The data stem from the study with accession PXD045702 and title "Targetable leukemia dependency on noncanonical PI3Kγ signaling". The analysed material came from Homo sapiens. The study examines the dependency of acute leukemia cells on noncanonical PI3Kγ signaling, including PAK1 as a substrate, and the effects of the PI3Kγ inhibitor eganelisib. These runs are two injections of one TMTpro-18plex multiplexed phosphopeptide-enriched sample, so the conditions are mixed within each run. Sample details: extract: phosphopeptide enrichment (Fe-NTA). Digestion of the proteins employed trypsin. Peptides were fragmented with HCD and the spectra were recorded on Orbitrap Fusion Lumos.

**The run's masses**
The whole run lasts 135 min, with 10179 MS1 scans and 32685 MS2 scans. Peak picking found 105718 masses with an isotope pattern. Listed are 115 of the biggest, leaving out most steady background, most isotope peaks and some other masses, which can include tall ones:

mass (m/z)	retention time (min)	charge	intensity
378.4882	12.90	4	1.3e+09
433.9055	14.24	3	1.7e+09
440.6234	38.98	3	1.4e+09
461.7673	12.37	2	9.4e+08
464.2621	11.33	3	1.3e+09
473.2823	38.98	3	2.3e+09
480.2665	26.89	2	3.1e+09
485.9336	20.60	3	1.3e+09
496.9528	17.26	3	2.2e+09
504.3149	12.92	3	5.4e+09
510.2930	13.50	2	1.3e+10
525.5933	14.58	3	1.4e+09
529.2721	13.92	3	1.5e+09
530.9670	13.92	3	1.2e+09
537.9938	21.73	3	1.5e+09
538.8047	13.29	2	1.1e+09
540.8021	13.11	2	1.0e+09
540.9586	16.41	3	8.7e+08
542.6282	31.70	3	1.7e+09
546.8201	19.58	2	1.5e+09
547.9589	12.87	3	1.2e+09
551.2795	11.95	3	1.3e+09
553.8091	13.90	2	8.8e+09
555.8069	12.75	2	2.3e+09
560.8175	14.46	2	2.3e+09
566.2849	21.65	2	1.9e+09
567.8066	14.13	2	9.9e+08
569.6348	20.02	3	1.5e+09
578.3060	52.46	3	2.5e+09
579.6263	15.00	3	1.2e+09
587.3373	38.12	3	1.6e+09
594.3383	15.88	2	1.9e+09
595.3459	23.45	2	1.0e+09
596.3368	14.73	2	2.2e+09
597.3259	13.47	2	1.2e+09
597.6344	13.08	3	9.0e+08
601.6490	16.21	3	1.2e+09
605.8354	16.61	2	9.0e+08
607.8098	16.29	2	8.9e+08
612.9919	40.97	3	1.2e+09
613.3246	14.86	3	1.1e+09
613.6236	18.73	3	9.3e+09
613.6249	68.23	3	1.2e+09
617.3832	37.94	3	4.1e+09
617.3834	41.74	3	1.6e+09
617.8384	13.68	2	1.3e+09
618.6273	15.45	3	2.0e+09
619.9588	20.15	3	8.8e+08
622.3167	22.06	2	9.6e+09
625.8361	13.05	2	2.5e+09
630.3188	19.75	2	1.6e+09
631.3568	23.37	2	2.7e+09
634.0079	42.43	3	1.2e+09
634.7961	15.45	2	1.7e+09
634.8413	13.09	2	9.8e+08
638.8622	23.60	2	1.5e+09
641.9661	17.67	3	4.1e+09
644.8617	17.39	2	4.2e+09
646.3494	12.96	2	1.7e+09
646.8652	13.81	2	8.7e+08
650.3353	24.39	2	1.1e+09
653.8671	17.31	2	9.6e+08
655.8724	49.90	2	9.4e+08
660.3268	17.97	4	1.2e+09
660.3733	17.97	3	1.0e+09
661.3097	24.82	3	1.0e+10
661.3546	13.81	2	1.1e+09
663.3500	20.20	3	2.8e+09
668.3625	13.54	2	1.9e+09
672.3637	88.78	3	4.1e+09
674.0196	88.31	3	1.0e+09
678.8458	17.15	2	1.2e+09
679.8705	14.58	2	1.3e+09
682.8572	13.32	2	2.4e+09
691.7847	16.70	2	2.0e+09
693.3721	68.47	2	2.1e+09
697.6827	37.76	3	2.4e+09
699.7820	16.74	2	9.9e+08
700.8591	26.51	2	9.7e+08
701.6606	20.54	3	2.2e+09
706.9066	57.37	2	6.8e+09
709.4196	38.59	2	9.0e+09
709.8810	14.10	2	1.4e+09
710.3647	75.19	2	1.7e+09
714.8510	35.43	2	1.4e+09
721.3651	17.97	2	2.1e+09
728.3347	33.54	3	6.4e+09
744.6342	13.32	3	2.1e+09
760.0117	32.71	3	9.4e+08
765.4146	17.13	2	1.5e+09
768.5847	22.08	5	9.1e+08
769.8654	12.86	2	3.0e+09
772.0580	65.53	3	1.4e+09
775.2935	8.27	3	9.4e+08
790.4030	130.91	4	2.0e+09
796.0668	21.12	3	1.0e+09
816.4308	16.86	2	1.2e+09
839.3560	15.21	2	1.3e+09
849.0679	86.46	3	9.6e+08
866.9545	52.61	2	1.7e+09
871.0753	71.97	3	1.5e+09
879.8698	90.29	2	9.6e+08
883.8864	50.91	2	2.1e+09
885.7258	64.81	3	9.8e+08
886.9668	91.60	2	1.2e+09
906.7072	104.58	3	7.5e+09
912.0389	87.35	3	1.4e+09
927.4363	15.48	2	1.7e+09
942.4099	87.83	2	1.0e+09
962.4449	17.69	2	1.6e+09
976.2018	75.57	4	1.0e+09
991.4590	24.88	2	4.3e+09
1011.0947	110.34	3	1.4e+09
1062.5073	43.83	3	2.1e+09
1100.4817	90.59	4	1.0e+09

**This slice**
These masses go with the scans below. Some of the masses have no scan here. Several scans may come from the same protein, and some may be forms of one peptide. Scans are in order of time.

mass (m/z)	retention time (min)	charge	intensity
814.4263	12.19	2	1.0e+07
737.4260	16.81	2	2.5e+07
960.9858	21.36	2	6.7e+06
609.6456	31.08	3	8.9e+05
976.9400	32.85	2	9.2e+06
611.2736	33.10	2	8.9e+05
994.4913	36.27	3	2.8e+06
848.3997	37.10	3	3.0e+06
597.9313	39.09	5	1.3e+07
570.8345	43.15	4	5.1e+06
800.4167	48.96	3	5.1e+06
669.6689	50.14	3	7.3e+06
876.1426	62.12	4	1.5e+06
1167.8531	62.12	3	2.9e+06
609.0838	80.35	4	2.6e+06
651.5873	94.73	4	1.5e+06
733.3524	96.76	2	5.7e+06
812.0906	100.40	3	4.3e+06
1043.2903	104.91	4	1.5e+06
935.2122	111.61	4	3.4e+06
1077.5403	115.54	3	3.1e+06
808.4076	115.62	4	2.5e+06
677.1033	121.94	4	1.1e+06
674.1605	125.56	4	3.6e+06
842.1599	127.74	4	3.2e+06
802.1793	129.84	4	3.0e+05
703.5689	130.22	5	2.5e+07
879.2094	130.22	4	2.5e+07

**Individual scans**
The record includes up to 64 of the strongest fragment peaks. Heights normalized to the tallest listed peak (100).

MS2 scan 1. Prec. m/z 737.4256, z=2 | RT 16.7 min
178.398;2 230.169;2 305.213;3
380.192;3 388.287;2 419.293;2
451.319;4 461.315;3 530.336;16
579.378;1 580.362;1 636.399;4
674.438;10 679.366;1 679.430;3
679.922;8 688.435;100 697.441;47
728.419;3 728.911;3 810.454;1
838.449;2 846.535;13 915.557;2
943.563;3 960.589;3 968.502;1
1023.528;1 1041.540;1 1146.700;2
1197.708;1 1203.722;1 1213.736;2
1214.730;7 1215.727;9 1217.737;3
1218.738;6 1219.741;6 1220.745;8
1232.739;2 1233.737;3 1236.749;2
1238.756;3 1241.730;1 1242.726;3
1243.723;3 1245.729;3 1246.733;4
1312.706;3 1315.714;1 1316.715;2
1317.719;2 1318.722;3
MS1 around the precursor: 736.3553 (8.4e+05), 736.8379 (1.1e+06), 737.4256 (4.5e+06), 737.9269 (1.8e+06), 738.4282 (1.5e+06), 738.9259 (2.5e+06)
Peaks accounted for: 305.213 -> cleaved tag | 451.319 -> y1 | 461.315 -> b1 | 530.336 -> b2-H3PO4 | 579.378 -> y2 | 636.399 -> y3 | 688.435 -> prec-H3PO4^2+ | 728.419 -> prec-H2O^2+ | 728.911 -> prec-NH3^2+ | 810.454 -> a4 | 838.449 -> b4 | 846.535 -> y5 | 915.557 -> y6-H3PO4 | 1023.528 -> b6
Top candidate: (+304.21)-RS(+79.97)PLGQK(+304.21) (very high)

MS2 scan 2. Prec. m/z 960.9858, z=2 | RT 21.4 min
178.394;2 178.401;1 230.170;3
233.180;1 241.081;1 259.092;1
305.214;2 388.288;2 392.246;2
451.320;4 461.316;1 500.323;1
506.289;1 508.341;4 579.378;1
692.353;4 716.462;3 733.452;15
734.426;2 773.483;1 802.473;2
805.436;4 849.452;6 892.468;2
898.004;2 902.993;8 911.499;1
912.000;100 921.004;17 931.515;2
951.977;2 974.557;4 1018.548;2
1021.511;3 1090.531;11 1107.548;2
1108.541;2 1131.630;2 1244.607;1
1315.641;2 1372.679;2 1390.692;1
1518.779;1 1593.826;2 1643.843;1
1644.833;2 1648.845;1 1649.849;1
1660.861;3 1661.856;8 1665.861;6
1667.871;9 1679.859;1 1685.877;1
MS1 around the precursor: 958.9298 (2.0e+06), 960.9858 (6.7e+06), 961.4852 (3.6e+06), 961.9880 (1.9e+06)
Peaks accounted for: 305.214 -> cleaved tag | 392.246 -> b1 | 451.320 -> y1 | 506.289 -> b2 | 508.341 -> y2 | 579.378 -> y3 | 692.353 -> b4 | 733.452 -> y5 | 802.473 -> y6-H3PO4 | 805.436 -> b5 | 892.468 -> b6 | 912.000 -> prec-H3PO4^2+ | 931.515 -> y7-H3PO4 | 951.977 -> prec-H2O^2+ | 1018.548 -> y8-H3PO4 | 1021.511 -> b7 | 1090.531 -> b8-H3PO4 | 1131.630 -> y9-H3PO4 | 1244.607 -> b10-H3PO4 | 1315.641 -> b11-H3PO4
Top candidate: (+304.21)-SNGELSES(+79.97)PGAGK(+304.21) (very high)

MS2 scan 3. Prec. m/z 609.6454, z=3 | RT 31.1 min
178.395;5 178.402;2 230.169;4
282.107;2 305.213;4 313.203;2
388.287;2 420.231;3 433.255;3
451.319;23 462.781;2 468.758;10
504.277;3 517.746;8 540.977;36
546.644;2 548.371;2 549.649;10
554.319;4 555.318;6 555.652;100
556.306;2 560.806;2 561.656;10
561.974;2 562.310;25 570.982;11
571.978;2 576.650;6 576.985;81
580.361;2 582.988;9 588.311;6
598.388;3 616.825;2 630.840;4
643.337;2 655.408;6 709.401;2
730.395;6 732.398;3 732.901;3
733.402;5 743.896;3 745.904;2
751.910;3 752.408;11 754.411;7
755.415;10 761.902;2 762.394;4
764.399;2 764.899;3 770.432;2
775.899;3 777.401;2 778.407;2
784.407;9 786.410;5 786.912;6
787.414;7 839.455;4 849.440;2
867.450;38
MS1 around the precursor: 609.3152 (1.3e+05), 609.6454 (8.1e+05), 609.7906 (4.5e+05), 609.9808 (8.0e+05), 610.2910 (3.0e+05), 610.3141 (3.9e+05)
Peaks accounted for: 305.213 -> cleaved tag | 433.255 -> y4^2+ | 451.319 -> y1 | 554.319 -> y6^2+ | 576.985 -> prec-H3PO4^3+ | 580.361 -> y2 | 588.311 -> prec-CH4SO^3+ | 709.401 -> y3
Top candidate: (+304.21)-M(+15.99)TS(+79.97)IEREEK(+304.21) (low); or (+304.21)-M(+15.99)T(+79.97)SIEREEK(+304.21) (low)

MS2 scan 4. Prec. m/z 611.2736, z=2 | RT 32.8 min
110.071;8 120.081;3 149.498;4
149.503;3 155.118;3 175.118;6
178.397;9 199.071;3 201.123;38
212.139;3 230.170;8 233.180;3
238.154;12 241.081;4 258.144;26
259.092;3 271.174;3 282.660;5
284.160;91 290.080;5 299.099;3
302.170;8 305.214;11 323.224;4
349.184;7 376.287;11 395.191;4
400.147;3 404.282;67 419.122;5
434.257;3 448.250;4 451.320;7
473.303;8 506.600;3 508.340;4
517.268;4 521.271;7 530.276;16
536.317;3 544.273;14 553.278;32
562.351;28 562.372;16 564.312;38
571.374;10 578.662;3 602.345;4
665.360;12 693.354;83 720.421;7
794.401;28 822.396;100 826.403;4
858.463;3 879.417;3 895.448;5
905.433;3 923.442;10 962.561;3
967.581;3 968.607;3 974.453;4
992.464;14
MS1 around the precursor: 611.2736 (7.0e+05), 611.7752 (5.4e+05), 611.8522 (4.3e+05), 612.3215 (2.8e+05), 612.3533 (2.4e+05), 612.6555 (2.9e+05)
Peaks accounted for: 201.123 -> y2-H3PO4 | 241.081 -> EE-H2O internal | 259.092 -> EE internal | 290.080 -> C(+57.02)E internal | 299.099 -> y2 | 302.170 -> y3-H3PO4 | 305.214 -> cleaved tag | 376.287 -> a1 | 400.147 -> y3 | 404.282 -> b1 | 419.122 -> C(+57.02)EE internal | 536.317 -> a2 | 564.312 -> b2 | 665.360 -> a3 | 693.354 -> b3 | 794.401 -> a4 | 822.396 -> b4 | 895.448 -> a5 | 905.433 -> b5-H2O | 923.442 -> b5 | 992.464 -> b6-H3PO4
Top candidate: (+304.21)-VC(+57.02)EETS(+79.97)L (very high)

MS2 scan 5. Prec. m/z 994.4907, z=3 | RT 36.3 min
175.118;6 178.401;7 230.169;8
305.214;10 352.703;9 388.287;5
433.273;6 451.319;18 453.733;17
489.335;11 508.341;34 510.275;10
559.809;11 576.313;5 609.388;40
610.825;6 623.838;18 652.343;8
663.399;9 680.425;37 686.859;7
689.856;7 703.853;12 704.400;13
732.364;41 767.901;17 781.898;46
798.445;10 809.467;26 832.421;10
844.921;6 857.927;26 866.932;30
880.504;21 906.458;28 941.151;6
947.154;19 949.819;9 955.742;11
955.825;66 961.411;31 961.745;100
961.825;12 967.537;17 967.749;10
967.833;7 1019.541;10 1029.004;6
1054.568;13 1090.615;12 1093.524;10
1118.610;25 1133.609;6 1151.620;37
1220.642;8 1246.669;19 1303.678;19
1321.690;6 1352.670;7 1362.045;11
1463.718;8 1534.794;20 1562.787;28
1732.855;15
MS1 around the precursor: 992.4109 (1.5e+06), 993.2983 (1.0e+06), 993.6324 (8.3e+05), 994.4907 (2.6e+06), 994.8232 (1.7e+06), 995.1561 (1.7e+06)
Peaks accounted for: 305.214 -> cleaved tag | 352.703 -> b3^2+ | 451.319 -> y1 | 453.733 -> b5^2+ | 508.341 -> y2 | 510.275 -> b6^2+ | 559.809 -> b7^2+ | 576.313 -> y9^2+ | 609.388 -> y3 | 610.825 -> y10-H3PO4^2+ | 623.838 -> b8^2+ | 663.399 -> y4-NH3 | 680.425 -> y4 | 703.853 -> b9^2+ | 704.400 -> b3 | 732.364 -> b10^2+ | 781.898 -> b11^2+ | 809.467 -> y5 | 832.421 -> b12^2+ | 866.932 -> b13-H3PO4^2+ | 880.504 -> y6 | 906.458 -> b5 | 961.825 -> prec-H3PO4^3+ | 967.537 -> y7 | 1019.541 -> b6 | 1054.568 -> y8 | 1090.615 -> a7 | 1118.610 -> b7 | 1133.609 -> y9-H2O | 1151.620 -> y9 | 1220.642 -> y10-H3PO4 | 1246.669 -> b8 | 1321.690 -> y11-H3PO4 | 1463.718 -> b10 | 1534.794 -> a11 | 1562.787 -> b11 | 1732.855 -> b13-H3PO4
Top candidate: (+304.21)-RQDSDLVQC(+57.02)GVTS(+79.97)PSSAEATGK(+304.21) (very high)

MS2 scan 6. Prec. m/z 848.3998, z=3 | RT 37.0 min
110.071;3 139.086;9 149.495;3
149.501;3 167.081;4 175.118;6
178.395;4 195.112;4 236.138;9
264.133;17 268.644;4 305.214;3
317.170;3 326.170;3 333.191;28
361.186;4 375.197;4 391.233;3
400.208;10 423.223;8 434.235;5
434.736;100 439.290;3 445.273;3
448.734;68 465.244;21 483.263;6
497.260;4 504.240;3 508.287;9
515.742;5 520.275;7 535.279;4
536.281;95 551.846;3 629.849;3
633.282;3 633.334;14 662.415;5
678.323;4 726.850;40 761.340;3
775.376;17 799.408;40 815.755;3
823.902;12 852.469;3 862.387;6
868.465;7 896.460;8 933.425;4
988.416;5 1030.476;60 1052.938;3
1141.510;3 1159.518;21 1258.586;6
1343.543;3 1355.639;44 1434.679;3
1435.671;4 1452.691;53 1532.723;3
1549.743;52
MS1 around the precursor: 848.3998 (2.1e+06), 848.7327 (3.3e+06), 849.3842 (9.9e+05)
Peaks accounted for: 175.118 -> y1 | 195.112 -> PP internal | 305.214 -> cleaved tag | 326.170 -> PVE internal | 375.197 -> y3 | 391.233 -> PPPV internal | 423.223 -> PPVE internal | 465.244 -> b1 | 504.240 -> y4 | 508.287 -> a2 | 515.742 -> y9^2+ | 520.275 -> PPPVE internal | 536.281 -> b2 | 633.282 -> y5 | 633.334 -> b3 | 678.323 -> y12^2+ | 726.850 -> y13^2+ | 761.340 -> y6 | 775.376 -> y14^2+ | 799.408 -> b5-H3PO4 | 823.902 -> y15^2+ | 862.387 -> y7 | 896.460 -> b6-H3PO4 | 933.425 -> y8 | 1030.476 -> y9 | 1141.510 -> y10-H2O | 1159.518 -> y10 | 1258.586 -> y11 | 1355.639 -> y12 | 1434.679 -> y13-H2O | 1435.671 -> y13-NH3 | 1452.691 -> y13 | 1532.723 -> y14-NH3 | 1549.743 -> y14
Top candidate: (+304.21)-C(+57.02)APPS(+79.97)PPPPVEPATQEEAER (very high)

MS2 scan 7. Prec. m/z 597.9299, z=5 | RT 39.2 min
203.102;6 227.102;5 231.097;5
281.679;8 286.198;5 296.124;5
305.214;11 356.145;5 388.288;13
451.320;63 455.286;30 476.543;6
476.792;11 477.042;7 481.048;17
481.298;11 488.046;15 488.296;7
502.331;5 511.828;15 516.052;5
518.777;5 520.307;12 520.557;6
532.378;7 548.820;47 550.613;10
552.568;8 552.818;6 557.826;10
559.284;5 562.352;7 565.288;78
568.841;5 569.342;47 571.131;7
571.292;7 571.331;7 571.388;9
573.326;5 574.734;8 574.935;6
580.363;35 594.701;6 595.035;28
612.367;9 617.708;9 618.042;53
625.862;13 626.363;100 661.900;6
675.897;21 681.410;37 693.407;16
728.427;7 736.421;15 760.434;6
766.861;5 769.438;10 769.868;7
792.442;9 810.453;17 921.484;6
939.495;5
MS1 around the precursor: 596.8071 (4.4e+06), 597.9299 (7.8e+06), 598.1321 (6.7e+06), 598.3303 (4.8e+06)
Peaks accounted for: 203.102 -> ET-CO internal | 227.102 -> PE internal | 231.097 -> ET internal | 281.679 -> y2-H2O^2+ | 305.214 -> cleaved tag | 356.145 -> PEE internal | 451.320 -> y1 | 455.286 -> b3^2+ | 511.828 -> b4^2+ | 518.777 -> y6^2+ | 532.378 -> VK(+304.21) internal | 562.352 -> y2-H2O | 569.342 -> b5^2+ | 580.363 -> y2 | 595.035 -> b8^3+ | 626.363 -> b6^2+ | 675.897 -> b7^2+ | 681.410 -> y3 | 769.438 -> y8-H3PO4^2+ | 792.442 -> y4-H2O | 810.453 -> y4 | 921.484 -> y5-H2O | 939.495 -> y5
Top candidate: (+304.21)-K(+304.21)GDIDNVK(+304.21)S(+79.97)PEETEK(+304.21) (very high)

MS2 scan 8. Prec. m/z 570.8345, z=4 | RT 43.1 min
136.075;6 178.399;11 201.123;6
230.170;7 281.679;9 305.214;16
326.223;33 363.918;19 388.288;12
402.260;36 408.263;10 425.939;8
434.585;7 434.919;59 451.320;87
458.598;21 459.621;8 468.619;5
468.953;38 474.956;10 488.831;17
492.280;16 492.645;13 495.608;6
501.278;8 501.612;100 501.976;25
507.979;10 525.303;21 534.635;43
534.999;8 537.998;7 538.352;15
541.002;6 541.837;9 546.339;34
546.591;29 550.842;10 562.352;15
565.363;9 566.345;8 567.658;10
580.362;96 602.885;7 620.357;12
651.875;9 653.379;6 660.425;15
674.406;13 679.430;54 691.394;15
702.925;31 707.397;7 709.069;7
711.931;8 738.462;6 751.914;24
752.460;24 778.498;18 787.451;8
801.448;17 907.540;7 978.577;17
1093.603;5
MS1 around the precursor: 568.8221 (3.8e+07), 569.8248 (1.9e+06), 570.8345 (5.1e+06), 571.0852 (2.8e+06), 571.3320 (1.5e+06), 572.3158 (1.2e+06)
Peaks accounted for: -
Top candidate: unassigned

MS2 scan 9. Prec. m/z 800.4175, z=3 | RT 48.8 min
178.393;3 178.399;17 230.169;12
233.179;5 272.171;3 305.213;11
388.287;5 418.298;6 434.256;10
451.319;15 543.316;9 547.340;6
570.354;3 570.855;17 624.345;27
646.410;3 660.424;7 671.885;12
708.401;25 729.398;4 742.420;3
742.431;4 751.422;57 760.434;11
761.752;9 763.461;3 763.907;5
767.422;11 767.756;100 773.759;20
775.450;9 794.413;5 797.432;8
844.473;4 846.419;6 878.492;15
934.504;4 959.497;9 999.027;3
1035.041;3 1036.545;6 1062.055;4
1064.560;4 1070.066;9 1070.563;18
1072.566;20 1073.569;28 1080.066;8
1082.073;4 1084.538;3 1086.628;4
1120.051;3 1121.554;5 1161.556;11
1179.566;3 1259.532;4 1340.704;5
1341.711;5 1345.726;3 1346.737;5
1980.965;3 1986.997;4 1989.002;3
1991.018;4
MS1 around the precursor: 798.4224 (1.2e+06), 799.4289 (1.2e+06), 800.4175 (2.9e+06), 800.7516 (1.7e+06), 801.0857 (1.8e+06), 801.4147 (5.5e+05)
Peaks accounted for: 305.213 -> cleaved tag | 434.256 -> b1 | 451.319 -> y1 | 547.340 -> b2 | 570.855 -> y4^2+ | 660.424 -> b3 | 671.885 -> y6^2+ | 708.401 -> y3 | 729.398 -> y7^2+ | 763.907 -> y8-H3PO4^2+ | 767.756 -> prec-H3PO4^3+ | 775.450 -> b4 | 794.413 -> prec-H2O^3+ | 797.432 -> b9-H3PO4^2+ | 844.473 -> b5-H3PO4 | 846.419 -> b9^2+ | 934.504 -> y11-H3PO4^2+ | 959.497 -> b6-H3PO4 | 1161.556 -> b8-H3PO4 | 1259.532 -> b8
Top candidate: (+304.21)-ELLDS(+79.97)DSDK(+304.21)PC(+57.02)K(+304.21) (very high)

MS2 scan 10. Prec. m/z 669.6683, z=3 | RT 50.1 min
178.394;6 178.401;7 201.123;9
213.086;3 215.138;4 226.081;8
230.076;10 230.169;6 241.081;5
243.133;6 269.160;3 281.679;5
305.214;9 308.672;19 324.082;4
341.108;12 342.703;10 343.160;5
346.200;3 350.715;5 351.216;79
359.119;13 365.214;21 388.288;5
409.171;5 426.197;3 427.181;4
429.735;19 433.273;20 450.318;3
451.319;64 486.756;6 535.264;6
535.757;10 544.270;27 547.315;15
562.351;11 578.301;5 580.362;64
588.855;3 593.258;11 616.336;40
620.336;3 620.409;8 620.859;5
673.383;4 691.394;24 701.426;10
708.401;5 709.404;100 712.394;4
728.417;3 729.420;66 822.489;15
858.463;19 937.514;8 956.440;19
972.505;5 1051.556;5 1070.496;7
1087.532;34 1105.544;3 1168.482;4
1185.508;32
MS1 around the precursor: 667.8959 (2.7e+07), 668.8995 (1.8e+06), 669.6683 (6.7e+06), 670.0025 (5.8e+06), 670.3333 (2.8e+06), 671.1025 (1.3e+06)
Peaks accounted for: 215.138 -> IE-CO internal | 230.076 -> ND internal | 243.133 -> IE internal | 281.679 -> y2-H2O^2+ | 305.214 -> cleaved tag | 341.108 -> END-H2O internal | 343.160 -> NDI internal | 346.200 -> y3-H2O^2+ | 359.119 -> END internal | 433.273 -> b1 | 451.319 -> y1 | 547.315 -> b2 | 562.351 -> y2-H2O | 580.362 -> y2 | 616.336 -> b3-H3PO4 | 691.394 -> y3-H2O | 709.404 -> y3 | 729.420 -> b4-H3PO4 | 822.489 -> y4 | 858.463 -> b5-H3PO4 | 937.514 -> y5 | 956.440 -> b5 | 972.505 -> b6-H3PO4 | 1051.556 -> y6 | 1087.532 -> b7-H3PO4 | 1168.482 -> b7-NH3 | 1185.508 -> b7
Top candidate: (+304.21)-QNS(+79.97)IENDIEEK(+304.21) (very high)

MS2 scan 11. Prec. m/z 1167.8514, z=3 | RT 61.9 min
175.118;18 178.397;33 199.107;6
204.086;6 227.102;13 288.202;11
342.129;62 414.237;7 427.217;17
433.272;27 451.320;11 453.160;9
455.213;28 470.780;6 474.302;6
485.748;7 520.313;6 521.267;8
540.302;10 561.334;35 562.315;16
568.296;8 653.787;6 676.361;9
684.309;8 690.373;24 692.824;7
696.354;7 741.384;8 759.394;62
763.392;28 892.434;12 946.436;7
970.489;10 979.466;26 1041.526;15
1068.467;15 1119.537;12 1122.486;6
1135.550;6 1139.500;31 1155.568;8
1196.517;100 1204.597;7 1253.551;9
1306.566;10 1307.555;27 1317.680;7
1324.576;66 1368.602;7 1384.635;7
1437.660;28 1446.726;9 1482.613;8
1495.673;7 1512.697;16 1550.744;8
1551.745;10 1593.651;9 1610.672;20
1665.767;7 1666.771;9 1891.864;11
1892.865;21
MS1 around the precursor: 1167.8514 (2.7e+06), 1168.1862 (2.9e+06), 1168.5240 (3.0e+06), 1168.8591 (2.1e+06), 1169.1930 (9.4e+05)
Peaks accounted for: 175.118 -> y1 | 199.107 -> PE-CO internal | 227.102 -> PE internal | 288.202 -> y2 | 342.129 -> PED internal | 433.272 -> b1 | 455.213 -> PEDL internal | 474.302 -> y4 | 561.334 -> y5 | 562.315 -> b2 | 568.296 -> PEDLI internal | 653.787 -> y12-H2O^2+ | 676.361 -> y6 | 690.373 -> b3 | 696.354 -> PEDLIQ internal | 759.394 -> b4-H3PO4 | 763.392 -> y7 | 892.434 -> y8 | 946.436 -> y17^2+ | 970.489 -> b6-H3PO4 | 979.466 -> y9 | 1041.526 -> b7-H3PO4 | 1068.467 -> b6 | 1139.500 -> b7 | 1155.568 -> b8-H3PO4 | 1196.517 -> y11 | 1253.551 -> b8 | 1306.566 -> y12-H2O | 1307.555 -> y12-NH3 | 1324.576 -> y12 | 1384.635 -> b10-H3PO4 | 1437.660 -> y13 | 1482.613 -> b10 | 1512.697 -> b11-H3PO4 | 1550.744 -> y14 | 1551.745 -> y14 13C | 1593.651 -> b11-NH3 | 1610.672 -> b11 | 1665.767 -> y15 | 1666.771 -> y15 13C | 1891.864 -> y17 | 1892.865 -> y17 13C
Top candidate: (+304.21)-QEQS(+79.97)PNANNDQPEDLIQGC(+57.02)SESDSSVLR (very high)

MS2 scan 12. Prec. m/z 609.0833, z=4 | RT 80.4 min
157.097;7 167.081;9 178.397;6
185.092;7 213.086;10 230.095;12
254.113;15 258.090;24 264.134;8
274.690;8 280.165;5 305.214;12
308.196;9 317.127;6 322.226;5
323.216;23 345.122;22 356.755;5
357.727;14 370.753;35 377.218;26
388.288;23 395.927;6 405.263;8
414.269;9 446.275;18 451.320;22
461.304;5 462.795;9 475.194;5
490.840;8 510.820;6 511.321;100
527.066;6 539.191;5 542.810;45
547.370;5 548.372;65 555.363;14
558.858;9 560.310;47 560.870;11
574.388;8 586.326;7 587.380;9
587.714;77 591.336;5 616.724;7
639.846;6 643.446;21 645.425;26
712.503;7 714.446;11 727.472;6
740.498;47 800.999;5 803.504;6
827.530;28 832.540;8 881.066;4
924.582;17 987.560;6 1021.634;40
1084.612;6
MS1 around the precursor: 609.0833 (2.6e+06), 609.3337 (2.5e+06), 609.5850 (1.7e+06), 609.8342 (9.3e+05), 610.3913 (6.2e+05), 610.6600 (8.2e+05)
Peaks accounted for: 157.097 -> SP-CO internal | 167.081 -> SP-H2O internal | 185.092 -> SP internal | 213.086 -> b2-H2O | 230.095 -> PC(+57.02)-CO internal | 258.090 -> PC(+57.02) internal | 274.690 -> y2^2+ | 305.214 -> cleaved tag | 308.196 -> PPL internal | 323.216 -> y3^2+ | 345.122 -> SPC(+57.02) internal | 357.727 -> y4-H3PO4^2+ | 414.269 -> y5-H3PO4^2+ | 451.320 -> y1 | 462.795 -> y6-H3PO4^2+ | 475.194 -> PPIS(+79.97) internal | 511.321 -> y7-H3PO4^2+ | 548.372 -> y2 | 560.310 -> y7^2+ | 643.446 -> PLK(+304.21) internal | 645.425 -> y3 | 714.446 -> y4-H3PO4 | 727.472 -> y8-H3PO4^2+ | 740.498 -> PPLK(+304.21) internal | 827.530 -> y5-H3PO4 | 832.540 -> y10-H3PO4^2+ | 881.066 -> y11-H3PO4^2+ | 924.582 -> y6-H3PO4 | 1021.634 -> y7-H3PO4
Top candidate: (+42.01)-TSPC(+57.02)SPPLK(+304.21)PPIS(+79.97)PPK(+304.21) (very high)

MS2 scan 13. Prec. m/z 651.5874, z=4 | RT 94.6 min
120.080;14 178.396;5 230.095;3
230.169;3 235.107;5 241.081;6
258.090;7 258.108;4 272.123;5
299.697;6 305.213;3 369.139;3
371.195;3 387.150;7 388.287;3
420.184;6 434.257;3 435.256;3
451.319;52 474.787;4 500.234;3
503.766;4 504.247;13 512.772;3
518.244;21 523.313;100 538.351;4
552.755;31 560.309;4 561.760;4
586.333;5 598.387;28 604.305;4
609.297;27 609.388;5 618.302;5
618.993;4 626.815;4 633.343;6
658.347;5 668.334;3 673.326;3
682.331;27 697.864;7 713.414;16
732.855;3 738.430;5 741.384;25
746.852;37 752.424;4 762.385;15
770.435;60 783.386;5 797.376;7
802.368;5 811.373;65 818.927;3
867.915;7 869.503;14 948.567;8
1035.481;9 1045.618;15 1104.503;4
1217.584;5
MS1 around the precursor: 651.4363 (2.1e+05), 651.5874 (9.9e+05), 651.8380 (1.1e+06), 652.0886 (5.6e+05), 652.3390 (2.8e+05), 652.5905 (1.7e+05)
Peaks accounted for: 120.080 -> immonium F | 258.108 -> QE internal | 272.123 -> VGD internal | 299.697 -> y2^2+ | 305.213 -> cleaved tag | 369.139 -> QEE-H2O internal | 371.195 -> b4-H3PO4^2+ | 387.150 -> QEE internal | 420.184 -> b4^2+ | 434.257 -> b1 | 435.256 -> y5^2+ | 451.319 -> y1 | 500.234 -> IQEE internal | 512.772 -> b7-H3PO4^2+ | 518.244 -> b6^2+ | 552.755 -> b7-H2O^2+ | 561.760 -> b7^2+ | 598.387 -> y2 | 609.297 -> b8-H2O^2+ | 618.302 -> b8^2+ | 633.343 -> b9-H3PO4^2+ | 658.347 -> b3 | 673.326 -> b9-H2O^2+ | 682.331 -> b9^2+ | 697.864 -> b10-H3PO4^2+ | 713.414 -> y3 | 741.384 -> b4-H3PO4 | 746.852 -> b10^2+ | 752.424 -> y4-H2O | 762.385 -> b11-H3PO4^2+ | 770.435 -> y4 | 802.368 -> b11-H2O^2+ | 811.373 -> b11^2+ | 818.927 -> b12-H3PO4^2+ | 867.915 -> b12^2+ | 869.503 -> y5 | 1035.481 -> b6 | 1104.503 -> b7-H2O | 1217.584 -> b8-H2O
Top candidate: (+304.21)-ESHT(+79.97)PVSIQEEIVGDFK(+304.21) (high); or (+304.21)-ES(+79.97)HTPVSIQEEIVGDFK(+304.21) (very low)

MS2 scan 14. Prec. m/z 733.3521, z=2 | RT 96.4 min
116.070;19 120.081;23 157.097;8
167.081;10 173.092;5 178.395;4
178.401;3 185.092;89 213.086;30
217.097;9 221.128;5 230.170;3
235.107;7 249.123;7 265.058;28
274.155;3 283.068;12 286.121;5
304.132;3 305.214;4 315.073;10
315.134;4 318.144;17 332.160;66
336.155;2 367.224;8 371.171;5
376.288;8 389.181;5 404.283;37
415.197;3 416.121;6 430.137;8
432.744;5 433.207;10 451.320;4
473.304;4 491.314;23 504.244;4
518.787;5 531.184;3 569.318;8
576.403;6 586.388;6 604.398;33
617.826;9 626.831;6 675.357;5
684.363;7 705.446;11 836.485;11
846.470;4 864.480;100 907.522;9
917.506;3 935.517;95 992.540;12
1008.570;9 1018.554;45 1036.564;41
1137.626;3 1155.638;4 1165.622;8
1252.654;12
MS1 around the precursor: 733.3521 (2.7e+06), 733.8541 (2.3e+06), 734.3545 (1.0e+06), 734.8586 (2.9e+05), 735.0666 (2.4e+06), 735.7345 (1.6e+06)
Peaks accounted for: 116.070 -> y1 | 120.081 -> immonium F | 173.092 -> AT internal | 185.092 -> y2-H3PO4 | 221.128 -> TF-CO internal | 249.123 -> TF internal | 265.058 -> y2-H2O | 283.068 -> y2 | 286.121 -> MAT-H2O internal | 304.132 -> MAT internal | 305.214 -> cleaved tag | 315.073 -> FS(+79.97) internal | 332.160 -> y3-H3PO4 | 376.288 -> a1 | 404.283 -> b1 | 416.121 -> TFS(+79.97) internal | 430.137 -> y3 | 433.207 -> y4-H3PO4 | 473.304 -> b2-H2O | 491.314 -> b2 | 504.244 -> y5-H3PO4 | 531.184 -> y4 | 576.403 -> a3 | 586.388 -> b3-H2O | 604.398 -> b3 | 684.363 -> prec-H3PO4^2+ | 836.485 -> a5 | 846.470 -> b5-H2O | 864.480 -> b5 | 907.522 -> a6 | 917.506 -> b6-H2O | 935.517 -> b6 | 1008.570 -> a7 | 1018.554 -> b7-H2O | 1036.564 -> b7 | 1165.622 -> b8-H2O | 1252.654 -> b9-H3PO4
Top candidate: (+304.21)-VSLEMATFS(+79.97)P (very high)

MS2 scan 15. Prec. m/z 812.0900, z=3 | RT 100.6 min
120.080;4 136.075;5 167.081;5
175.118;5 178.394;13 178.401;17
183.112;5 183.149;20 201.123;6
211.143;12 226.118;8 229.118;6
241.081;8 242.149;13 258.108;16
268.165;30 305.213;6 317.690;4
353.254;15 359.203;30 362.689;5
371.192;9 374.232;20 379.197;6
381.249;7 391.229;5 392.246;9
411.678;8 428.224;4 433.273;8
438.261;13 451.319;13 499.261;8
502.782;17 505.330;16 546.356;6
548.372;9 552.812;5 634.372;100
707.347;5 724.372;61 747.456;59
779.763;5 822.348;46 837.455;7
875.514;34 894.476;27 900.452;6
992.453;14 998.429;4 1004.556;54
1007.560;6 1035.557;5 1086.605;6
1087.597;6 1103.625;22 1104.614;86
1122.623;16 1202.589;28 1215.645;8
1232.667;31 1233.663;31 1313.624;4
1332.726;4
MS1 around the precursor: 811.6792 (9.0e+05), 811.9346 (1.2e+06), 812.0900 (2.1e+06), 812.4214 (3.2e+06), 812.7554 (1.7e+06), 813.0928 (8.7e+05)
Peaks accounted for: 175.118 -> y1 | 183.149 -> PL-CO internal | 201.123 -> EV-CO internal | 211.143 -> PL internal | 226.118 -> PQ internal | 229.118 -> EV internal | 242.149 -> LQ internal | 258.108 -> QE internal | 268.165 -> PLG internal | 305.213 -> cleaved tag | 359.203 -> y3 | 362.689 -> y7-H3PO4^2+ | 371.192 -> ELQ internal | 381.249 -> PLGL internal | 392.246 -> b1 | 411.678 -> y7^2+ | 428.224 -> y4-H3PO4 | 499.261 -> y5-H3PO4 | 505.330 -> b2 | 552.812 -> y11-H3PO4^2+ | 634.372 -> b3 | 707.347 -> y13-NH3^2+ | 724.372 -> y7-H3PO4 | 747.456 -> b4 | 822.348 -> y7 | 837.455 -> y8-H3PO4 | 875.514 -> b5 | 894.476 -> y9-H3PO4 | 992.453 -> y9 | 1004.556 -> b6 | 1007.560 -> y10-H3PO4 | 1086.605 -> b7-NH3 | 1103.625 -> b7 | 1104.614 -> y11-H3PO4 | 1202.589 -> y11 | 1215.645 -> b8-NH3 | 1232.667 -> b8 | 1233.663 -> y12-H3PO4 | 1313.624 -> y12-H2O | 1332.726 -> y13-H3PO4
Top candidate: (+304.21)-SLELQEVEPLGLPQAS(+79.97)PSR (very high)

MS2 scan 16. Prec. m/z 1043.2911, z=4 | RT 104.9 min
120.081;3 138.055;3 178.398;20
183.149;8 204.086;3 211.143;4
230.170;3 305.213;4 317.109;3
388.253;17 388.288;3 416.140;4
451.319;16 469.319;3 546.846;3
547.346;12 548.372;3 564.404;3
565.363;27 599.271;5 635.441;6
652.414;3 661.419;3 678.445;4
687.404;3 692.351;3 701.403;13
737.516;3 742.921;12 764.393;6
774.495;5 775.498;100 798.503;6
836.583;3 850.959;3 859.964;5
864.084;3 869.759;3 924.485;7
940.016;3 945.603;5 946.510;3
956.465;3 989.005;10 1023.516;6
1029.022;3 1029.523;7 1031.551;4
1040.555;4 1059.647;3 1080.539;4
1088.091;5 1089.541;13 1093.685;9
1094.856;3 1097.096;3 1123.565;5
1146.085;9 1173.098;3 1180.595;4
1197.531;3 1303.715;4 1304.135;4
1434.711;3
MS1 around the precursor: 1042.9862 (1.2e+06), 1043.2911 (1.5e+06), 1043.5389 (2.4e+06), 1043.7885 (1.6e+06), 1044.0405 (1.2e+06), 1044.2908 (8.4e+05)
Peaks accounted for: 120.081 -> immonium F | 183.149 -> PI-CO internal | 211.143 -> PI internal | 305.213 -> cleaved tag | 317.109 -> SND internal | 388.253 -> y4^2+ | 416.140 -> DENG internal | 451.319 -> y1 | 469.319 -> b3^2+ | 547.346 -> b5-H3PO4^2+ | 565.363 -> y2 | 652.414 -> b7-H3PO4^2+ | 661.419 -> y3-NH3 | 678.445 -> y3 | 701.403 -> b7^2+ | 737.516 -> b1 | 742.921 -> b8-H2O^2+ | 775.498 -> y4 | 836.583 -> b2 | 850.959 -> b10-H2O^2+ | 859.964 -> b10^2+ | 924.485 -> b11^2+ | 940.016 -> b12-H3PO4^2+ | 945.603 -> y6 | 989.005 -> b12^2+ | 1023.516 -> b13-H2O^2+ | 1040.555 -> b14-H3PO4^2+ | 1059.647 -> y7 | 1080.539 -> b14-H2O^2+ | 1089.541 -> b14^2+ | 1093.685 -> b5-H3PO4 | 1097.096 -> b15-H3PO4^2+ | 1146.085 -> b15^2+ | 1180.595 -> b16-H2O^2+ | 1303.715 -> y9 | 1304.135 -> b18^2+
Top candidate: (+304.21)-K(+304.21)VTSS(+79.97)PITSEEESNLSNDFIDENGLPINK(+304.21) (moderate); or (+304.21)-K(+304.21)VTS(+79.97)SPITSEEESNLSNDFIDENGLPINK(+304.21) (very low)

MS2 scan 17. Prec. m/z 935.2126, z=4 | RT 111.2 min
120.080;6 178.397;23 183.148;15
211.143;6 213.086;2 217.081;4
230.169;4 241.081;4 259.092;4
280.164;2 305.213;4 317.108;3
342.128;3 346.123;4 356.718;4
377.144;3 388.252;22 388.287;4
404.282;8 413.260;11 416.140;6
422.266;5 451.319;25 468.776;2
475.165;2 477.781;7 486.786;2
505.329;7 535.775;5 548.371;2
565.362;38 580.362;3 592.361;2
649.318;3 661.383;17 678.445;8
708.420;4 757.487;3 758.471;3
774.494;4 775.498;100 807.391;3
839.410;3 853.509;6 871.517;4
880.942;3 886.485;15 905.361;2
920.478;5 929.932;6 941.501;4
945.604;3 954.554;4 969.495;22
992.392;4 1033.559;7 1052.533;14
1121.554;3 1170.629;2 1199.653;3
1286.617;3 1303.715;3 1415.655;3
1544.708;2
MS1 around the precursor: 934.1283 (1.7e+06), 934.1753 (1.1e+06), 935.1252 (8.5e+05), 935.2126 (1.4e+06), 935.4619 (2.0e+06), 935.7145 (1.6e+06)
Peaks accounted for: 120.080 -> immonium F | 183.148 -> PI-CO internal | 211.143 -> PI internal | 217.081 -> SE internal | 241.081 -> EE-H2O internal | 259.092 -> EE internal | 305.213 -> cleaved tag | 317.108 -> SND internal | 346.123 -> SEE internal | 377.144 -> NDF internal | 388.252 -> y4^2+ | 404.282 -> b1 | 416.140 -> DENG internal | 451.319 -> y1 | 475.165 -> SEEE internal | 505.329 -> b2 | 565.362 -> y2 | 592.361 -> b3 | 661.383 -> b4-H3PO4 | 678.445 -> y3 | 757.487 -> y4-H2O | 758.471 -> y4-NH3 | 775.498 -> y4 | 871.517 -> b6-H3PO4 | 941.501 -> a6 | 945.604 -> y6 | 969.495 -> b6 | 1052.533 -> b7-H2O | 1286.617 -> b9 | 1303.715 -> y9 | 1415.655 -> b10 | 1544.708 -> b11
Top candidate: (+304.21)-VTSS(+79.97)PITSEEESNLSNDFIDENGLPINK(+304.21) (very high)

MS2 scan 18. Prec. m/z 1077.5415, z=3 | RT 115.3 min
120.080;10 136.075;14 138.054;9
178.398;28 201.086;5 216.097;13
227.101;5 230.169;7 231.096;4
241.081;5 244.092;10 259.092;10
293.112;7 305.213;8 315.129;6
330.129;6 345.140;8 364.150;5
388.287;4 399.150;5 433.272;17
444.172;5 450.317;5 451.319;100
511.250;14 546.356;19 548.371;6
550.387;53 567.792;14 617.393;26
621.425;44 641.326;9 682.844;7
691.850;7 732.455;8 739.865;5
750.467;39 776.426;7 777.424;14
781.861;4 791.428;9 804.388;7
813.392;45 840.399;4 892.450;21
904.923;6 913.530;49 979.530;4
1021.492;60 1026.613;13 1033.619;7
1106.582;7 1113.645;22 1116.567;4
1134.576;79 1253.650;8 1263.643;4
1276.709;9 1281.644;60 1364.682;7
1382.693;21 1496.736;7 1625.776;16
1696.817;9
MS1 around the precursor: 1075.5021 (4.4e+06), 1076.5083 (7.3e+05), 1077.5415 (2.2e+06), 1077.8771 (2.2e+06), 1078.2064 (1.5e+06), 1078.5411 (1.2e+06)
Peaks accounted for: 120.080 -> immonium F | 136.075 -> immonium Y | 201.086 -> EA internal | 216.097 -> TN internal | 231.096 -> EE-CO internal | 241.081 -> EE-H2O internal | 244.092 -> NE internal | 259.092 -> EE internal | 293.112 -> EY internal | 305.213 -> cleaved tag | 315.129 -> NEA internal | 330.129 -> EAE internal | 345.140 -> TNE internal | 364.150 -> YEA internal | 433.272 -> b1 | 444.172 -> NEAE internal | 451.319 -> y1 | 546.356 -> b2 | 550.387 -> y2 | 617.393 -> b3 | 621.425 -> y3 | 732.455 -> y4-H2O | 750.467 -> y4 | 777.424 -> b4 | 892.450 -> b5 | 913.530 -> y5 | 1021.492 -> b6 | 1026.613 -> y6 | 1106.582 -> a7 | 1113.645 -> y7 | 1116.567 -> b7-H2O | 1134.576 -> b7 | 1253.650 -> a8 | 1263.643 -> b8-H2O | 1276.709 -> y8 | 1281.644 -> b8 | 1364.682 -> b9-H2O | 1382.693 -> b9 | 1496.736 -> b10 | 1625.776 -> b11 | 1696.817 -> b12
Top candidate: (+304.21)-QIAC(+57.02)DELFTNEAEEYSLYEAVK(+304.21) (very high)

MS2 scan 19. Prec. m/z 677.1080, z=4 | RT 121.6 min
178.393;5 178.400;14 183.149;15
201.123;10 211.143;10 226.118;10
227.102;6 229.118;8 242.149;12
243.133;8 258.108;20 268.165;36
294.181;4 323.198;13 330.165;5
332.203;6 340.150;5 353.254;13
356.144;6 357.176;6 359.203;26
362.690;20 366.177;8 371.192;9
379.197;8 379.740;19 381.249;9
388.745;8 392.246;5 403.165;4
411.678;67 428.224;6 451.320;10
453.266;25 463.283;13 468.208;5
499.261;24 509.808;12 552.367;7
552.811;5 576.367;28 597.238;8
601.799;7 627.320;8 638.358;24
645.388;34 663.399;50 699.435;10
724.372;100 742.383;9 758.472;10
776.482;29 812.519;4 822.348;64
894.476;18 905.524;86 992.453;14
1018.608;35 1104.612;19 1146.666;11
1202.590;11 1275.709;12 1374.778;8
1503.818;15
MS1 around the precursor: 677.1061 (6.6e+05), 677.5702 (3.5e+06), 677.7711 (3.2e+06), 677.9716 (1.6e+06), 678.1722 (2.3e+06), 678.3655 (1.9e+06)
Against scan 15, this peptide measures about 271.15 Da heavier. Shared peaks include scan 15's b1, y3, y7, y7^2+, y9 and y11. Shifted by that mass: that scan's b2 to 776.482 (b5 here), b3 to 905.524 (b6 here), b4 to 1018.608 (b7 here), b5 to 1146.666 (b8 here), b6 to 1275.709 (b9 here).
Peaks accounted for: 183.149 -> PL-CO internal | 201.123 -> LS internal | 211.143 -> PL internal | 226.118 -> PQ internal | 227.102 -> EP internal | 229.118 -> EV internal | 242.149 -> LQ internal | 243.133 -> LE internal | 258.108 -> QE internal | 268.165 -> PLG internal | 330.165 -> SLE internal | 357.176 -> QEV internal | 359.203 -> y3 | 362.690 -> y7-H3PO4^2+ | 371.192 -> ELQ internal | 381.249 -> PLGL internal | 392.246 -> b1 | 403.165 -> y7-NH3^2+ | 411.678 -> y7^2+ | 428.224 -> y4-H3PO4 | 463.283 -> b2 | 499.261 -> y5-H3PO4 | 552.811 -> y11-H3PO4^2+ | 576.367 -> b3 | 597.238 -> y5 | 601.799 -> y11^2+ | 627.320 -> y6-H3PO4 | 645.388 -> b4-H2O | 663.399 -> b4 | 724.372 -> y7-H3PO4 | 758.472 -> b5-H2O | 776.482 -> b5 | 822.348 -> y7 | 894.476 -> y9-H3PO4 | 905.524 -> b6 | 992.453 -> y9 | 1018.608 -> b7 | 1104.612 -> y11-H3PO4 | 1146.666 -> b8 | 1202.590 -> y11 | 1275.709 -> b9 | 1374.778 -> b10 | 1503.818 -> b11
Top candidate: (+304.21)-SALSLELQEVEPLGLPQAS(+79.97)PSR (very high)

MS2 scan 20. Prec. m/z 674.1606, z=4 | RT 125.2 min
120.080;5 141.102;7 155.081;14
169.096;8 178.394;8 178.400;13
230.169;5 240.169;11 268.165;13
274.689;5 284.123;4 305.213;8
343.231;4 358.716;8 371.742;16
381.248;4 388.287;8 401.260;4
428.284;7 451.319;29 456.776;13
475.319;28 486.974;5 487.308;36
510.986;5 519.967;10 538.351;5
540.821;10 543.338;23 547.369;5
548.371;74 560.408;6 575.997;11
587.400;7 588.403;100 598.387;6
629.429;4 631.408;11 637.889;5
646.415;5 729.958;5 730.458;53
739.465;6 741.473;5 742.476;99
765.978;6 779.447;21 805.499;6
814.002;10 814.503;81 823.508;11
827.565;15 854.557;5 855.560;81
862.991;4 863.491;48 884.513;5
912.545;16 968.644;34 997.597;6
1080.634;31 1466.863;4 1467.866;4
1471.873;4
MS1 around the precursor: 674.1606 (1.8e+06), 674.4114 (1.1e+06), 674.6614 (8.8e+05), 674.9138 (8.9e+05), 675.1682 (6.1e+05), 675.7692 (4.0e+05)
Peaks accounted for: 141.102 -> PA-CO internal | 155.081 -> PG internal | 169.096 -> PA internal | 268.165 -> LPG internal | 274.689 -> y2^2+ | 284.123 -> PAD internal | 305.213 -> cleaved tag | 381.248 -> LLPG internal | 451.319 -> y1 | 475.319 -> b2 | 519.967 -> y8^3+ | 548.371 -> y2 | 560.408 -> a3 | 575.997 -> y10^3+ | 588.403 -> b3 | 631.408 -> y3-H3PO4 | 637.889 -> y5^2+ | 646.415 -> y6-H3PO4^2+ | 730.458 -> y8-H3PO4^2+ | 742.476 -> b5 | 765.978 -> y9-H3PO4^2+ | 779.447 -> y8^2+ | 814.503 -> y10-H3PO4^2+ | 827.565 -> a6 | 855.560 -> b6 | 863.491 -> y10^2+ | 884.513 -> PAPADK(+304.21) internal | 968.644 -> b7
Top candidate: (+304.21)-GLLPGLLPAPADK(+304.21)LT(+79.97)PK(+304.21) (very high)

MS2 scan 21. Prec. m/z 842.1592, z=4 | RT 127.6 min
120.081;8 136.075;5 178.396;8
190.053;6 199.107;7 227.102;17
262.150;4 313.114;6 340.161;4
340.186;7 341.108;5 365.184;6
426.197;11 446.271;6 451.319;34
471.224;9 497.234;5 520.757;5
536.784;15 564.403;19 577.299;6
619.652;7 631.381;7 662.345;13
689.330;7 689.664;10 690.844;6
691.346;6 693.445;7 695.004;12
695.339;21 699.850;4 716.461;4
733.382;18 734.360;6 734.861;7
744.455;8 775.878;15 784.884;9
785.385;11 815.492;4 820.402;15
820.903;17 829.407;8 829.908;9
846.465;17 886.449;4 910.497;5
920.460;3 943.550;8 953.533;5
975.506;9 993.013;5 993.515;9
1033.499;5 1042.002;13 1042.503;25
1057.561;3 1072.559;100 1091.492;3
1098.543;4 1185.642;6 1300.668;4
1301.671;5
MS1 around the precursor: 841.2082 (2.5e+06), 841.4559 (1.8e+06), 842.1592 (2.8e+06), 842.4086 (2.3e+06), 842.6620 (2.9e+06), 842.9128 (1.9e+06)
Peaks accounted for: 199.107 -> PE-CO internal | 227.102 -> PE internal | 262.150 -> y2 | 340.186 -> IPE internal | 365.184 -> b3^2+ | 446.271 -> y4 | 471.224 -> b5^2+ | 520.757 -> b6^2+ | 536.784 -> y10^2+ | 577.299 -> b7^2+ | 631.381 -> b3-H3PO4 | 662.345 -> y6 | 690.844 -> b10-H3PO4^2+ | 691.346 -> b10-H3PO4^2+ 13C | 733.382 -> y7 | 734.360 -> b11-H3PO4^2+ | 734.861 -> b11-H3PO4^2+ 13C | 784.884 -> b12-H3PO4^2+ | 785.385 -> b12-H3PO4^2+ 13C | 820.402 -> b13-H3PO4^2+ | 820.903 -> b13-H3PO4^2+ 13C | 846.465 -> y8 | 920.460 -> b15-H3PO4^2+ | 975.506 -> y9 | 1042.002 -> b17-H3PO4^2+ | 1042.503 -> b17-H3PO4^2+ 13C | 1072.559 -> y10 | 1098.543 -> b18-H3PO4^2+ | 1185.642 -> y11 | 1300.668 -> y12 | 1301.671 -> y12 13C
Top candidate: (+304.21)-TRS(+79.97)PDVIS(+79.97)SASTALSQDIPEIASEALSR (very low); or (+304.21)-TRS(+79.97)PDVISS(+79.97)ASTALSQDIPEIASEALSR (very low); or (+304.21)-TRS(+79.97)PDVISSAS(+79.97)TALSQDIPEIASEALSR (very low); or (+304.21)-T(+79.97)RSPDVIS(+79.97)SASTALSQDIPEIASEALSR (very low)

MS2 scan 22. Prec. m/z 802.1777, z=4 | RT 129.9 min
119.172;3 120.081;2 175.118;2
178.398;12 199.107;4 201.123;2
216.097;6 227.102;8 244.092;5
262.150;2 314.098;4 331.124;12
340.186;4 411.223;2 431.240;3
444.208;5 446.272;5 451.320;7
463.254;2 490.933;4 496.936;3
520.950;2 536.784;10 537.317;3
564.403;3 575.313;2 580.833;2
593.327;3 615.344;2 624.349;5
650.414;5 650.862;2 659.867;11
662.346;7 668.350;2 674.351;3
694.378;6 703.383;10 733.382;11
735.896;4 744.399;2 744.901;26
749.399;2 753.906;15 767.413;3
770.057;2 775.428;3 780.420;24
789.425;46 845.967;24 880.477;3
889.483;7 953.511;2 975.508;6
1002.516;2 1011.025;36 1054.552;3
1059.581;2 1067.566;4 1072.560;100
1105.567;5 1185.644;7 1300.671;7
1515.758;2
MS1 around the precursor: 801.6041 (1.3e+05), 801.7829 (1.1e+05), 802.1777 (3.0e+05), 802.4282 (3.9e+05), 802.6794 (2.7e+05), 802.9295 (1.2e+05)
Peaks accounted for: 175.118 -> y1 | 199.107 -> PE-CO internal | 201.123 -> IS internal | 216.097 -> SQ internal | 227.102 -> PE internal | 244.092 -> QD internal | 262.150 -> y2 | 331.124 -> SQD internal | 340.186 -> IPE internal | 411.223 -> PEIA internal | 431.240 -> b5^2+ | 444.208 -> LSQD internal | 446.272 -> y4 | 536.784 -> y10^2+ | 537.317 -> b7^2+ | 575.313 -> y5 | 580.833 -> b8^2+ | 593.327 -> y11^2+ | 615.344 -> b9-H2O^2+ | 624.349 -> b9^2+ | 650.862 -> b10-H2O^2+ | 659.867 -> b10^2+ | 662.346 -> y6 | 694.378 -> b11-H2O^2+ | 703.383 -> b11^2+ | 733.382 -> y7 | 744.901 -> b12-H2O^2+ | 753.906 -> b12^2+ | 780.420 -> b13-H2O^2+ | 789.425 -> b13^2+ | 845.967 -> b14^2+ | 880.477 -> b15-H2O^2+ | 889.483 -> b15^2+ | 953.511 -> b16^2+ | 975.508 -> y9 | 1002.516 -> b17-NH3^2+ | 1011.025 -> b17^2+ | 1054.552 -> y10-H2O | 1067.566 -> b18^2+ | 1072.560 -> y10 | 1185.644 -> y11 | 1300.671 -> y12 | 1515.758 -> y14
Top candidate: (+304.21)-TRSPDVISSASTALSQDIPEIASEALSR (very high)

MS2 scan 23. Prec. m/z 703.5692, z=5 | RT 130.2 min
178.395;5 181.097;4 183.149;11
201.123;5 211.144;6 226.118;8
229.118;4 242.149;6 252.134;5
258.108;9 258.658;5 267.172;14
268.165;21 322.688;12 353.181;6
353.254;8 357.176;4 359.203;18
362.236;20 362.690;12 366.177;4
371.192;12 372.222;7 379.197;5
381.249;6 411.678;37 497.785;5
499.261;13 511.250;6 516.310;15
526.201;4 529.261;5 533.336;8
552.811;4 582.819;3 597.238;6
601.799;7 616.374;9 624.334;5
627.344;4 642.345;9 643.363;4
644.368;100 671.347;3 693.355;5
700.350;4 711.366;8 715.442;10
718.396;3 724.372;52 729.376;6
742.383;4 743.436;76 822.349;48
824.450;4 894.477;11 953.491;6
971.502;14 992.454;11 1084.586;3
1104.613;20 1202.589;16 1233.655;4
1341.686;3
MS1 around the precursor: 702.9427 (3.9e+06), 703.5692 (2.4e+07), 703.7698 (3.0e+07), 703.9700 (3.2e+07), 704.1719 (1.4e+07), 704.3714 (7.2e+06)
Against scan 19, the neutral mass is about 808.41 Da heavier. Recurring here: that scan's y3, y5, y7, y7^2+, y9, y11 and y11^2+.
Peaks accounted for: 183.149 -> PL-CO internal | 201.123 -> LS internal | 211.144 -> PL internal | 226.118 -> PQ internal | 229.118 -> EV internal | 242.149 -> LQ internal | 258.108 -> QE internal | 268.165 -> PLG internal | 353.181 -> ELQ-H2O internal | 357.176 -> QEV internal | 359.203 -> y3 | 362.236 -> b1 | 362.690 -> y7-H3PO4^2+ | 371.192 -> ELQ internal | 381.249 -> PLGL internal | 411.678 -> y7^2+ | 499.261 -> y5-H3PO4 | 516.310 -> b3 | 526.201 -> y4 | 529.261 -> PTATSA internal | 552.811 -> y11-H3PO4^2+ | 597.238 -> y5 | 601.799 -> y11^2+ | 616.374 -> a4 | 627.344 -> b4-NH3 | 644.368 -> b4 | 715.442 -> a5 | 724.372 -> y7-H3PO4 | 743.436 -> b5 | 822.349 -> y7 | 894.477 -> y9-H3PO4 | 992.454 -> y9 | 1104.613 -> y11-H3PO4 | 1202.589 -> y11 | 1233.655 -> y12-H3PO4
Top candidate: (+304.21)-GPGQVPTATSALSLELQEVEPLGLPQAS(+79.97)PSR (high)

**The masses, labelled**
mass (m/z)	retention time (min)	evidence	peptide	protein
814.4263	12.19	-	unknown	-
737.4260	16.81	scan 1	(+304.21)-RS(+79.97)PLGQK(+304.21)	PMS2 (or a close relative)
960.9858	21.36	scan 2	(+304.21)-SNGELSES(+79.97)PGAGK(+304.21)	BPTF
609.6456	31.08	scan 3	(+304.21)-M(+15.99)TS(+79.97)IEREEK(+304.21) (site uncertain)	BPTF
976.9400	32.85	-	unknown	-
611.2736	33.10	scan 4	(+304.21)-VC(+57.02)EETS(+79.97)L	OTULIN
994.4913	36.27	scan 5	(+304.21)-RQDSDLVQC(+57.02)GVTS(+79.97)PSSAEATGK(+304.21)	CBX8
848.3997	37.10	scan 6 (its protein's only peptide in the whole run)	(+304.21)-C(+57.02)APPS(+79.97)PPPPVEPATQEEAER	CCSAP (rests on one peptide)
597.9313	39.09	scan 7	(+304.21)-K(+304.21)GDIDNVK(+304.21)S(+79.97)PEETEK(+304.21)	BPTF
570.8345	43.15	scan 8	unknown	-
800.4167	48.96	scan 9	(+304.21)-ELLDS(+79.97)DSDK(+304.21)PC(+57.02)K(+304.21)	BPTF
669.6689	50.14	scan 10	(+304.21)-QNS(+79.97)IENDIEEK(+304.21)	BPTF
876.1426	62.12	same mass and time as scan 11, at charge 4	(+304.21)-QEQS(+79.97)PNANNDQPEDLIQGC(+57.02)SESDSSVLR	BPTF
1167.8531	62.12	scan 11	(+304.21)-QEQS(+79.97)PNANNDQPEDLIQGC(+57.02)SESDSSVLR	BPTF
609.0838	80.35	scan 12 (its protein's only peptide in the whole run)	(+42.01)-TSPC(+57.02)SPPLK(+304.21)PPIS(+79.97)PPK(+304.21)	ACTMAP (rests on one peptide)
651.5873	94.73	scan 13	(+304.21)-ESHT(+79.97)PVSIQEEIVGDFK(+304.21) (site uncertain)	BPTF
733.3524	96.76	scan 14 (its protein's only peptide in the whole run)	(+304.21)-VSLEMATFS(+79.97)P	ZSWIM8 (rests on one peptide)
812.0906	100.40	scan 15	(+304.21)-SLELQEVEPLGLPQAS(+79.97)PSR	EDC4
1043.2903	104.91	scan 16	(+304.21)-K(+304.21)VTSS(+79.97)PITSEEESNLSNDFIDENGLPINK(+304.21) (site uncertain)	BPTF
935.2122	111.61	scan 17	(+304.21)-VTSS(+79.97)PITSEEESNLSNDFIDENGLPINK(+304.21)	BPTF
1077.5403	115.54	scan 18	(+304.21)-QIAC(+57.02)DELFTNEAEEYSLYEAVK(+304.21)	OTULIN
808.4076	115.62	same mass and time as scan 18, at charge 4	(+304.21)-QIAC(+57.02)DELFTNEAEEYSLYEAVK(+304.21)	OTULIN
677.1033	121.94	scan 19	(+304.21)-SALSLELQEVEPLGLPQAS(+79.97)PSR	EDC4
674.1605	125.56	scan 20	(+304.21)-GLLPGLLPAPADK(+304.21)LT(+79.97)PK(+304.21)	EDC4
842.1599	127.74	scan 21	(+304.21)-TRS(+79.97)PDVIS(+79.97)SASTALSQDIPEIASEALSR (site uncertain)	EDC4
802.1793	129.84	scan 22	(+304.21)-TRSPDVISSASTALSQDIPEIASEALSR	EDC4
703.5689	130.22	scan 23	(+304.21)-GPGQVPTATSALSLELQEVEPLGLPQAS(+79.97)PSR	EDC4
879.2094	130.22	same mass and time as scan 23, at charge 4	(+304.21)-GPGQVPTATSALSLELQEVEPLGLPQAS(+79.97)PSR	EDC4

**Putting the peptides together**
- Scans 2, 3, 7, 9, 10, 11, 13, 16 and 17: 9 peptides of Nucleosome-remodeling factor subunit BPTF (BPTF, Q12830). These scans cover residues 564-578, 736-752, 756-768, 978-986, 1127-1138, 1248-1275, 1308-1318 and 1669-1697 of its 3046 residues.
- Scans 4 and 18: 2 peptides of Ubiquitin thioesterase otulin (OTULIN, Q96BN8). These scans cover residues 212-233 and 346-352 of its 352 residues.
- Scans 15, 19, 20, 21, 22 and 23: 5 peptides of Enhancer of mRNA-decapping protein 4 (EDC4, Q6P2E9). These scans cover residues 679-754 of its 1401 residues.